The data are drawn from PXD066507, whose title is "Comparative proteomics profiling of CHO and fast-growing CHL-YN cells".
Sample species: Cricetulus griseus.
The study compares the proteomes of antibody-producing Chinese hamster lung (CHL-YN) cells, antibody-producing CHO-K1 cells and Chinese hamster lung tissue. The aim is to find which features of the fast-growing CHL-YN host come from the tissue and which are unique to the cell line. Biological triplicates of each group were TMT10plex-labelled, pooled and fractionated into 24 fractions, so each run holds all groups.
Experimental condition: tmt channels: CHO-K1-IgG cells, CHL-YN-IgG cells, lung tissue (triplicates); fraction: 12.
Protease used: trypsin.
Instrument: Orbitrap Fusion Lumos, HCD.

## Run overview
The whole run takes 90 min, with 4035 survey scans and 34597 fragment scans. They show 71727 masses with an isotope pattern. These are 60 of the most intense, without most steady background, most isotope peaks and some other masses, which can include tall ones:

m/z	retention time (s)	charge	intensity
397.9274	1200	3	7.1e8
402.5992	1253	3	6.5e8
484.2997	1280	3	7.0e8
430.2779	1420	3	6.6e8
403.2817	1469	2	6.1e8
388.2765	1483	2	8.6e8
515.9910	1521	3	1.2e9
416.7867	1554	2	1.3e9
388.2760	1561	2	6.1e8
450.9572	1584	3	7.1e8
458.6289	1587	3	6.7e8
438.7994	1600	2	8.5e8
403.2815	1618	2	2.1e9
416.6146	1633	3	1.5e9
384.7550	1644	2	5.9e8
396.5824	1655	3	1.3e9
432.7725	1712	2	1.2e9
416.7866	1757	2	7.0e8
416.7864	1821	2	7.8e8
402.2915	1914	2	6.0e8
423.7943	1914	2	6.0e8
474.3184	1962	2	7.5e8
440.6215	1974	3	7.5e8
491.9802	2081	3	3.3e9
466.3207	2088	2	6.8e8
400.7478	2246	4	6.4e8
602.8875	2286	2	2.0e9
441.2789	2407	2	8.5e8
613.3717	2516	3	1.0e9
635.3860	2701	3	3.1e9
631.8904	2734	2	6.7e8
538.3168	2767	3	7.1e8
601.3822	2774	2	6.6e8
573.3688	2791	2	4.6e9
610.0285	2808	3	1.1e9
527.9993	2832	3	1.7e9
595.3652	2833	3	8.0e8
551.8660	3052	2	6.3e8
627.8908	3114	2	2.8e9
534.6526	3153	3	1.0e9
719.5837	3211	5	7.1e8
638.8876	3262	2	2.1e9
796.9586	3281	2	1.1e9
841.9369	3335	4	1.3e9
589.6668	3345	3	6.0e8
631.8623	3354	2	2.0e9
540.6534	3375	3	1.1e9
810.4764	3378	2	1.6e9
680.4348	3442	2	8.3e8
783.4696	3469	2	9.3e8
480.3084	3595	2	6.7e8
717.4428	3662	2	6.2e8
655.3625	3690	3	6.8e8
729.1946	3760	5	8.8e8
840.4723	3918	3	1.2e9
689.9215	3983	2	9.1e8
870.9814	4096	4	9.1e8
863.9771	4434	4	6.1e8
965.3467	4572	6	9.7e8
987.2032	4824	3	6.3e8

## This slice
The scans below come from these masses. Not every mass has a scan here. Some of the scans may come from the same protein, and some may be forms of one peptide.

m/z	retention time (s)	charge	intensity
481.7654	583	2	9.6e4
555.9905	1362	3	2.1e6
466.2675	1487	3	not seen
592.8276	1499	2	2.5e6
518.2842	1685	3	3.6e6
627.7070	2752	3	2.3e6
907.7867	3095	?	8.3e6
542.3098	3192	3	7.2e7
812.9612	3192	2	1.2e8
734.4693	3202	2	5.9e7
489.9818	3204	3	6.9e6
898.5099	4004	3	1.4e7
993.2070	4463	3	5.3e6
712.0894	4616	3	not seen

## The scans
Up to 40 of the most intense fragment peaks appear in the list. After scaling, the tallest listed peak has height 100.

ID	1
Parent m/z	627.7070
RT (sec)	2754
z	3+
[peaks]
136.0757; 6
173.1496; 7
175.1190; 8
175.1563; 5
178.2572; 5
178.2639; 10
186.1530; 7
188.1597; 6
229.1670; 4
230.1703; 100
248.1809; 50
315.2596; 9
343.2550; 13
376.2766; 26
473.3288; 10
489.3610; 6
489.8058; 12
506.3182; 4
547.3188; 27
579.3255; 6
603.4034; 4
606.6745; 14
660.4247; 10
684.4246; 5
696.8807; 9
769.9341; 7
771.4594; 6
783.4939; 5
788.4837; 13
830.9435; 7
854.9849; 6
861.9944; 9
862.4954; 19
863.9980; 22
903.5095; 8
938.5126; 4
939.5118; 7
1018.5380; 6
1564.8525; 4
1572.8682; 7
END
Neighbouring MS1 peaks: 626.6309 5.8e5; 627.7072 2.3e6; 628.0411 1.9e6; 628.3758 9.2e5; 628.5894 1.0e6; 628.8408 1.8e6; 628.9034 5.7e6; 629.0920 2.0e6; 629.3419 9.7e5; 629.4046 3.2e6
Peptide call: [TMT6plex]-LYK[TMT6plex]DDQGNLK[TMT6plex] (99%)
Source protein: 17S U2 SnRNP complex component HTATSF1 (Htatsf1, A0A9J7K1F7)
Matched peaks: [(230.1703, "tag ion"), (547.3188, "b5++"), (376.2766, "y1"), (343.2550, "b1"), (788.4837, "y5"), (489.8058, "b4++"), (660.4247, "y4"), (315.2596, "a1"), (696.8807, "b8++"), (903.5095, "y6"), (769.9341, "y9++"), (489.3610, "y2"), (1018.5380, "y7"), (771.4594, "y5-NH3"), (136.0757, "imm. Y"), (506.3182, "b2"), (603.4034, "y3")]

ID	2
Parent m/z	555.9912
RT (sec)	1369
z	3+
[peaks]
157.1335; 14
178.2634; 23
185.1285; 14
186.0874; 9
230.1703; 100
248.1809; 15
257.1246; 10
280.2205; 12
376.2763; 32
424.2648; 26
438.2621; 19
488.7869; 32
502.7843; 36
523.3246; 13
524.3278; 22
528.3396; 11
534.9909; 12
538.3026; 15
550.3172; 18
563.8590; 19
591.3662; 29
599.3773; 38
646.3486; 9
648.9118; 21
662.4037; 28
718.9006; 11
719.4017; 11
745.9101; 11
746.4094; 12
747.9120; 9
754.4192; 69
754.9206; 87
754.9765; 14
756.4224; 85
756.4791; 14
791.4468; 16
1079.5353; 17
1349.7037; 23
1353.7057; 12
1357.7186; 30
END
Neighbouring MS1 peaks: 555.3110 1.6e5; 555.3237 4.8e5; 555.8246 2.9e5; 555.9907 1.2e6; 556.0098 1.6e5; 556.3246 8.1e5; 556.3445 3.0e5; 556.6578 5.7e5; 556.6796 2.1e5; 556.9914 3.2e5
Peptide call: [TMT6plex]-K[TMT6plex]C[Carbamidomethyl]QEASQK[TMT6plex] (99%)
Source protein: Mitotic spindle assembly checkpoint protein MAD1 (MAD1L1, Q80YF0)
Matched peaks: [(230.1703, "tag ion"), (502.7843, "b4++"), (376.2763, "y1"), (591.3662, "y3"), (662.4037, "y4"), (438.2621, "b3++"), (550.3172, "precursor-NH3+++"), (1079.5353, "y7"), (791.4468, "y5"), (538.3026, "b5++")]

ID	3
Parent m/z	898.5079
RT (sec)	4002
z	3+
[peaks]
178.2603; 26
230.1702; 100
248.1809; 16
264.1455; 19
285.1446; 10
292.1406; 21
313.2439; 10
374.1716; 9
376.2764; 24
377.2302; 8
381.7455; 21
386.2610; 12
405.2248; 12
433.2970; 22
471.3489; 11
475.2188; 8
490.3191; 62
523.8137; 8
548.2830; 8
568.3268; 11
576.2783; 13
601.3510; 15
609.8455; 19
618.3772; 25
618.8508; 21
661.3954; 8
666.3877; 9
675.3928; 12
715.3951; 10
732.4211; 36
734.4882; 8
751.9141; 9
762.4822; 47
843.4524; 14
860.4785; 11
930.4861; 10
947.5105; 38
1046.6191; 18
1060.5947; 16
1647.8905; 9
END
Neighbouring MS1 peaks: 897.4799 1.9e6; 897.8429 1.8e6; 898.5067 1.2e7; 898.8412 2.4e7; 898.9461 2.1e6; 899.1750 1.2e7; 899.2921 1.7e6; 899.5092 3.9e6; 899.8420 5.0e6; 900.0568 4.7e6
Peptide call: [TMT6plex]-ALPGHLK[Succinyl]PFETLLSQNQGGK[TMT6plex] (40%); or something unlisted (60%)
Source protein: Glutathione S-transferase (Gstp1, A0A8C2MT86), if the peptide is right
Matched peaks: [(230.1702, "tag ion"), (490.3191, "y3"), (947.5105, "y7"), (732.4211, "y5"), (618.3772, "y4"), (376.2764, "y1"), (433.2970, "y2"), (292.1406, "PGH internal"), (1046.6191, "b7"), (1060.5947, "y8"), (601.3510, "y4-NH3"), (843.4524, "y6-NH3"), (405.2248, "LPGH internal"), (860.4785, "y6"), (930.4861, "y7-NH3"), (715.3951, "y5-NH3"), (374.1716, "PFE internal"), (1647.8905, "y13"), (751.9141, "b11-H2O++"), (523.8137, "b7++"), (475.2188, "PFET internal")]

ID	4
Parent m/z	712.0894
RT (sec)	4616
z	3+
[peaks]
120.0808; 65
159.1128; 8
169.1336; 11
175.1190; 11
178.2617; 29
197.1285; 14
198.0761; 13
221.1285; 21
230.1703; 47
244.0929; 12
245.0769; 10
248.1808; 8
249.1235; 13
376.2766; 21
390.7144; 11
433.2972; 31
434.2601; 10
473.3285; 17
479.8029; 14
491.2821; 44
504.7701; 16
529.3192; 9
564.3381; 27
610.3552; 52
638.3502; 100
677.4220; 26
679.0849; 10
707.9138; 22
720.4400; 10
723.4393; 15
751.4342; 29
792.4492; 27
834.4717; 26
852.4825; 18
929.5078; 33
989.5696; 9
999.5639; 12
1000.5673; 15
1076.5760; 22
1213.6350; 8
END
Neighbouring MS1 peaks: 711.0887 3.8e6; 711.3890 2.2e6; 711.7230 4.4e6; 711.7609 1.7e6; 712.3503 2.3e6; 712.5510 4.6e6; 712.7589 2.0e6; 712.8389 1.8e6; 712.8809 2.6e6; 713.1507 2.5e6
Peptide call: [TMT6plex]-K[TMT6plex]IEEIK[Succinyl]DFLLTAR (35%); or something unlisted (65%)
Source protein: Large ribosomal subunit protein eL38 (Rpl38, A0A8C2MKH5), if the peptide is right
Matched peaks: [(120.0808, "imm. F"), (230.1703, "tag ion"), (707.9138, "b7++"), (479.8029, "b4++"), (175.1190, "y1"), (720.4400, "y6")]

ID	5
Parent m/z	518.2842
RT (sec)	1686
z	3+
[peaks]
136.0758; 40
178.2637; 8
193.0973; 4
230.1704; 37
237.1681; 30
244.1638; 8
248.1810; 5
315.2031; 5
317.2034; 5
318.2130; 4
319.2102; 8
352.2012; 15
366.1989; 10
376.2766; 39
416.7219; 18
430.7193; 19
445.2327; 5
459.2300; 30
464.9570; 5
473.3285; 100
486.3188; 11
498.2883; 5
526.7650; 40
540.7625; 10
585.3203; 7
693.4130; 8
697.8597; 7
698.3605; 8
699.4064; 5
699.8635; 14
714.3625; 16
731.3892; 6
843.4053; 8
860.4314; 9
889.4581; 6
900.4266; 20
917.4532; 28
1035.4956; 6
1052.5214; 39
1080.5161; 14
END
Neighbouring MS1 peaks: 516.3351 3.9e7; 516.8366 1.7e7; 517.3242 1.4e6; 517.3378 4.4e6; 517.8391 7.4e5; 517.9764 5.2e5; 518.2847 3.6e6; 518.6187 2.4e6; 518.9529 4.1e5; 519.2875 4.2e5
Peptide call: [TMT6plex]-RESEEGYPK[TMT6plex] (99%)
Source protein: 17S U2 SnRNP complex component HTATSF1 (Htatsf1, A0A9J7K1F7)
Matched peaks: [(473.3285, "y2"), (136.0758, "imm. Y"), (376.2766, "y1"), (1052.5214, "a7"), (230.1704, "tag ion"), (237.1681, "y2++"), (459.2300, "b6++"), (917.4532, "b6"), (900.4266, "b6-NH3"), (430.7193, "b5++"), (714.3625, "b4-NH3"), (1080.5161, "b7"), (540.7625, "b7++"), (366.1989, "b4++"), (860.4314, "b5"), (843.4053, "b5-NH3"), (693.4130, "y4"), (585.3203, "b3-NH3"), (731.3892, "b4"), (889.4581, "a6"), (498.2883, "b2-NH3")]

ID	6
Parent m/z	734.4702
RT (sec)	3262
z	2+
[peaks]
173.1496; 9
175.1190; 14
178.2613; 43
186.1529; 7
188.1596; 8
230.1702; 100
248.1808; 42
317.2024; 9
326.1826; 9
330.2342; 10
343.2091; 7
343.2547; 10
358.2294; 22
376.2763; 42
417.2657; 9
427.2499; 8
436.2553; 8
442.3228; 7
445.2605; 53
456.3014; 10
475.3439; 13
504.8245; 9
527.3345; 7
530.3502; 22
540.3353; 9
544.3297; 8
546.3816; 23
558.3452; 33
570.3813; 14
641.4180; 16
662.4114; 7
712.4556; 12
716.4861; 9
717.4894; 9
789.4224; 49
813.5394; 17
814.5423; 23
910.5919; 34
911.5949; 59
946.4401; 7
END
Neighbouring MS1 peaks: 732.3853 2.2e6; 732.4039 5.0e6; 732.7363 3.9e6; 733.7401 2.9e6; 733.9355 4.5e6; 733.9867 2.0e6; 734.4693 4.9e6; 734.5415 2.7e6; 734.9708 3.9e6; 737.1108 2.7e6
Peptide call: [TMT6plex]-QSLPPGLAVK[TMT6plex] (99%)
Source protein: Large ribosomal subunit protein eL38 (Rpl38, A0A8C2MKH5)
Matched peaks: [(230.1702, "tag ion"), (445.2605, "b2"), (376.2763, "y1"), (910.5919, "y7"), (558.3452, "b3"), (546.3816, "y3"), (530.3502, "a3"), (358.2294, "b1"), (813.5394, "y6"), (475.3439, "y2"), (330.2342, "a1"), (417.2657, "a2"), (716.4861, "y5"), (540.3353, "b3-H2O"), (427.2499, "b2-H2O"), (436.2553, "PPGLA internal")]

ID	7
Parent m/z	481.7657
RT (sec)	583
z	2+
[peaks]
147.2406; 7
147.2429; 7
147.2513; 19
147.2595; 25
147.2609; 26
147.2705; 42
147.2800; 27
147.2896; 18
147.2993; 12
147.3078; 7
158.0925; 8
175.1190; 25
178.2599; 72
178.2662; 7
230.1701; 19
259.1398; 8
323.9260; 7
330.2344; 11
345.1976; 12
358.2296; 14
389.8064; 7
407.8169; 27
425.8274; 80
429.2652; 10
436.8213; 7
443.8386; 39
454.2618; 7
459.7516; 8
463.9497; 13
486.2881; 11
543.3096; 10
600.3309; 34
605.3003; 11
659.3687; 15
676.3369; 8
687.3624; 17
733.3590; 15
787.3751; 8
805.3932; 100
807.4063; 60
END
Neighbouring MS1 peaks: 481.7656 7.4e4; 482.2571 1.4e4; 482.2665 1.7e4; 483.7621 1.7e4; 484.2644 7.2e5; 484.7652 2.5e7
Peptide call: [TMT6plex]-GAAGGGSTR (98%)
Source protein: Adenylate cyclase type 5 (Adcy5, A0A9J7FZ19)
Matched peaks: [(600.3309, "b6"), (175.1190, "y1"), (230.1701, "tag ion"), (687.3624, "b7"), (659.3687, "a7"), (358.2296, "b2"), (605.3003, "y7"), (486.2881, "b4"), (330.2344, "a2"), (543.3096, "b5"), (429.2652, "b3"), (158.0925, "y1-NH3"), (676.3369, "y8"), (259.1398, "y2-NH3")]

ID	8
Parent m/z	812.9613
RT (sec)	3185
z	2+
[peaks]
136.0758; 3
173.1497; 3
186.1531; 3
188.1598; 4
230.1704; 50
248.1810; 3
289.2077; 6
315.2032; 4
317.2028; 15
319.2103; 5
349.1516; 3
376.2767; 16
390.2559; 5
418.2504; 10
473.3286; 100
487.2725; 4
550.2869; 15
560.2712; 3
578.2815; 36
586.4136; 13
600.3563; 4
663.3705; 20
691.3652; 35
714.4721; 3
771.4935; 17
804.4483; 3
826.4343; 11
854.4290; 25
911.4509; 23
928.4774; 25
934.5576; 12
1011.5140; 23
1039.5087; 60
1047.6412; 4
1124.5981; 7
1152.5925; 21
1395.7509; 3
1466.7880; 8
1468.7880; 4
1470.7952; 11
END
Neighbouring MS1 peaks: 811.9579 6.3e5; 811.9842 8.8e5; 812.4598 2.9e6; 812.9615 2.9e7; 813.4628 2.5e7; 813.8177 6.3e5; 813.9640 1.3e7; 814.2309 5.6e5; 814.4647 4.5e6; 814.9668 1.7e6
Peptide call: [TMT6plex]-STC[Carbamidomethyl]LYGQLPK[TMT6plex] (99%)
Source protein: Glutathione S-transferase (Gstp1, A0A8C2MT86)
Matched peaks: [(473.3286, "y2"), (1039.5087, "b7"), (230.1704, "tag ion"), (578.2815, "b3"), (691.3652, "b4"), (854.4290, "b5"), (911.4509, "b6"), (1011.5140, "a7"), (1152.5925, "b8"), (663.3705, "a4"), (771.4935, "y5"), (376.2767, "y1"), (550.2869, "a3"), (317.2028, "b1"), (586.4136, "y3"), (934.5576, "y6"), (826.4343, "a5"), (418.2504, "b2"), (1124.5981, "a8"), (289.2077, "a1"), (390.2559, "a2"), (1047.6412, "y7"), (349.1516, "YGQ internal"), (136.0758, "imm. Y"), (714.4721, "y4"), (804.4483, "precursor-NH3++"), (560.2712, "b3-H2O")]

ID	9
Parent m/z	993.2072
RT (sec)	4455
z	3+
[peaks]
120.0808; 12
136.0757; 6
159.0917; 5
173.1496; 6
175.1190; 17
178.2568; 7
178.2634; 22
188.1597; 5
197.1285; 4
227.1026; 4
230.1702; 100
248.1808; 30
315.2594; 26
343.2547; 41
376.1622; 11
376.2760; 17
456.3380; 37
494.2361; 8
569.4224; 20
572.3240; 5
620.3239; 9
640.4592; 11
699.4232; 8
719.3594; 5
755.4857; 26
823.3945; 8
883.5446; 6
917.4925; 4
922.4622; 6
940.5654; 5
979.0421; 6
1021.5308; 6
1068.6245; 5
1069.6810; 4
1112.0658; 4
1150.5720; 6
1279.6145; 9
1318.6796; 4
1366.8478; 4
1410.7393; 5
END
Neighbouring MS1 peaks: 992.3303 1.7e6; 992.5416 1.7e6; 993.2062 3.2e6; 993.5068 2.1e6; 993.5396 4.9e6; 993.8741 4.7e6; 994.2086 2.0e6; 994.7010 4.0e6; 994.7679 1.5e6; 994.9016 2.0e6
Peptide call: [TMT6plex]-ILLADQGQSWK[TMT6plex]EEVVTVETW[Dioxidation]R (90%)
Source protein: Glutathione S-transferase (Gstp1, A0A8C2MT86)
Matched peaks: [(230.1702, "tag ion"), (343.2547, "b1"), (456.3380, "b2"), (315.2594, "a1"), (755.4857, "b5"), (569.4224, "b3"), (175.1190, "y1"), (640.4592, "b4"), (376.1622, "y2-NH3"), (1279.6145, "y10"), (823.3945, "y6"), (494.2361, "y3"), (979.0421, "b13++"), (1021.5308, "y8"), (922.4622, "y7"), (1150.5720, "y9"), (883.5446, "b6"), (940.5654, "b7"), (159.0917, "imm. W"), (1068.6245, "b8"), (1112.0658, "y16++")]

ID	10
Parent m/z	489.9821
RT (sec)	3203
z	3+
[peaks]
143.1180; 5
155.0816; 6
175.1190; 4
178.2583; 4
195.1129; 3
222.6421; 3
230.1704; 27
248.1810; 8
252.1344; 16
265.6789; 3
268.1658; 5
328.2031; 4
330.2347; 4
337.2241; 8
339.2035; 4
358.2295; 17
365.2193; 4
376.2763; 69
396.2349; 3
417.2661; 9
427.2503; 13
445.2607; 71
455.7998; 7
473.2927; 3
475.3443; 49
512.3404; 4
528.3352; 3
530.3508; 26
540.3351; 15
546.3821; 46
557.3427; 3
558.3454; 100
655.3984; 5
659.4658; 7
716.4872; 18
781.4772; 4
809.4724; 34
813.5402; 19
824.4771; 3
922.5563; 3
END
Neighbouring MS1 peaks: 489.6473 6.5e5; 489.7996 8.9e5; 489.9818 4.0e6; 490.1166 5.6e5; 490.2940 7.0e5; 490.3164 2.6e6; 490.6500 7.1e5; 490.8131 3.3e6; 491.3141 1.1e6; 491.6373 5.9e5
Same neutral mass as scan 6, at another charge. The peaks in common include scan 6's b1, b2, b3, y1, y2, y3, y5 and y6.
Peptide call: [TMT6plex]-QSLPPGLAVK[TMT6plex] (99%)
Source protein: Large ribosomal subunit protein eL38 (Rpl38, A0A8C2MKH5)
Matched peaks: [(558.3454, "b3"), (445.2607, "b2"), (376.2763, "y1"), (475.3443, "y2"), (546.3821, "y3"), (809.4724, "b6"), (230.1704, "tag ion"), (530.3508, "a3"), (813.5402, "y6"), (716.4872, "y5"), (358.2295, "b1"), (252.1344, "PPG internal"), (540.3351, "b3-H2O"), (427.2503, "b2-H2O"), (417.2661, "a2"), (455.7998, "y7++"), (659.4658, "y4"), (155.0816, "PG internal"), (268.1658, "PGL internal"), (655.3984, "b4"), (365.2193, "LPPG internal"), (339.2035, "PGLA internal"), (330.2347, "y4++"), (512.3404, "y8++"), (781.4772, "a6"), (195.1129, "PP internal"), (922.5563, "b7")]

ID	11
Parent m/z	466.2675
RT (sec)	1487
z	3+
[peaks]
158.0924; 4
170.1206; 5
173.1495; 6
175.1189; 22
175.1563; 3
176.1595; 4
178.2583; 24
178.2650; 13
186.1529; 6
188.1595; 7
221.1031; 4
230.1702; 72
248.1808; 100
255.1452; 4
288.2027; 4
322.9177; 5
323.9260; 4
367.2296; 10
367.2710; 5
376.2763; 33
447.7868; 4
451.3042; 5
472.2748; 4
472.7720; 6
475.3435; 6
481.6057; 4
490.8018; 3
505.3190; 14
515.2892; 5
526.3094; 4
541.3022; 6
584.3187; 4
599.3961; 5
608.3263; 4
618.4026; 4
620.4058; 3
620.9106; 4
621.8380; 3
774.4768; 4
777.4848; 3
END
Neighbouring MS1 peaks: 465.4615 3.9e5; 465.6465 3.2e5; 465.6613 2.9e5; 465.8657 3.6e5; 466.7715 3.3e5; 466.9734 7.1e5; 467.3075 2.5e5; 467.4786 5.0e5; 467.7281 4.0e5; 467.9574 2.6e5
Peptide call: [TMT6plex]-LREENTHLR (90%)
Source protein: Mitotic spindle assembly checkpoint protein MAD1 (MAD1L1, Q80YF0)
Matched peaks: [(230.1702, "tag ion"), (175.1189, "y1"), (158.0924, "y1-NH3"), (255.1452, "y4-NH3++"), (526.3094, "y4"), (288.2027, "y2")]

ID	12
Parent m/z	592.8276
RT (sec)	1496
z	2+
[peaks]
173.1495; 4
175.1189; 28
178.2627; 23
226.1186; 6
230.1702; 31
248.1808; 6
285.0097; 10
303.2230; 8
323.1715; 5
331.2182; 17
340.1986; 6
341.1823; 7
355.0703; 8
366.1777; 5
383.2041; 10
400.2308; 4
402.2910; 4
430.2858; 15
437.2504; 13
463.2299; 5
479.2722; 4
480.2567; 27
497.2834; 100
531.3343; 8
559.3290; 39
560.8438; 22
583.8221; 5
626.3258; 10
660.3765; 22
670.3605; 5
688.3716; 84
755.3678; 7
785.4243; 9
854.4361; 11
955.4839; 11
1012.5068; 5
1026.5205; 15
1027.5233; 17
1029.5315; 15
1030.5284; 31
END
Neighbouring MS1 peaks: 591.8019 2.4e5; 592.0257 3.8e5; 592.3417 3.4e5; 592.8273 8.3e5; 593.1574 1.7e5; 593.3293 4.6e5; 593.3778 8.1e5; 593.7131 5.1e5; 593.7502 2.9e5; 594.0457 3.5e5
Peptide call: [TMT6plex]-TVEEPPQR (99%)
Source protein: 17S U2 SnRNP complex component HTATSF1 (Htatsf1, A0A9J7K1F7)
Matched peaks: [(497.2834, "y4"), (688.3716, "b4"), (559.3290, "b3"), (230.1702, "tag ion"), (175.1189, "y1"), (480.2567, "y4-NH3"), (660.3765, "a4"), (331.2182, "b1"), (430.2858, "b2"), (854.4361, "y7"), (626.3258, "y5"), (383.2041, "y3-NH3"), (785.4243, "b5"), (303.2230, "a1"), (531.3343, "a3"), (755.3678, "y6"), (226.1186, "PQ internal"), (323.1715, "PPQ internal"), (583.8221, "precursor-H2O++"), (670.3605, "b4-H2O"), (479.2722, "y4-H2O"), (402.2910, "a2"), (400.2308, "y3")]

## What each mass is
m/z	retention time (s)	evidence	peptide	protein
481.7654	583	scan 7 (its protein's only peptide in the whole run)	[TMT6plex]-GAAGGGSTR	Adcy5 (rests on one peptide)
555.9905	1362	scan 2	[TMT6plex]-K[TMT6plex]C[Carbamidomethyl]QEASQK[TMT6plex]	MAD1L1
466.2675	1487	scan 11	[TMT6plex]-LREENTHLR	MAD1L1
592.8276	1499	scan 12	[TMT6plex]-TVEEPPQR	Htatsf1
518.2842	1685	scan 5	[TMT6plex]-RESEEGYPK[TMT6plex]	Htatsf1
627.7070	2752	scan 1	[TMT6plex]-LYK[TMT6plex]DDQGNLK[TMT6plex]	Htatsf1
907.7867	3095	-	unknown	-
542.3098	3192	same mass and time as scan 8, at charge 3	[TMT6plex]-STC[Carbamidomethyl]LYGQLPK[TMT6plex]	Gstp1
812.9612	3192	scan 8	[TMT6plex]-STC[Carbamidomethyl]LYGQLPK[TMT6plex]	Gstp1
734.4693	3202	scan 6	[TMT6plex]-QSLPPGLAVK[TMT6plex]	Rpl38
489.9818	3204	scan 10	[TMT6plex]-QSLPPGLAVK[TMT6plex]	Rpl38
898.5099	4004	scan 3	[TMT6plex]-ALPGHLK[Succinyl]PFETLLSQNQGGK[TMT6plex] (only a guess)	Gstp1, if the peptide is right
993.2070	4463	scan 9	[TMT6plex]-ILLADQGQSWK[TMT6plex]EEVVTVETW[Dioxidation]R	Gstp1
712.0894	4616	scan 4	[TMT6plex]-K[TMT6plex]IEEIK[Succinyl]DFLLTAR (only a guess)	Rpl38, if the peptide is right

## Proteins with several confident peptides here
- Scans 1, 5 and 12: 3 peptides of 17S U2 SnRNP complex component HTATSF1 (Htatsf1, A0A9J7K1F7). These scans cover residues 97-104, 173-182 and 489-497 of its 788 residues.
- Scans 2 and 11: 2 peptides of Mitotic spindle assembly checkpoint protein MAD1 (MAD1L1, Q80YF0). These scans cover residues 200-207 and 262-270 of its 717 residues.
- Scans 8 and 9: 2 peptides of Glutathione S-transferase (Gstp1, A0A8C2MT86). These scans cover residues 20-40 and 46-55 of its 210 residues. Scan 3 may belong here too.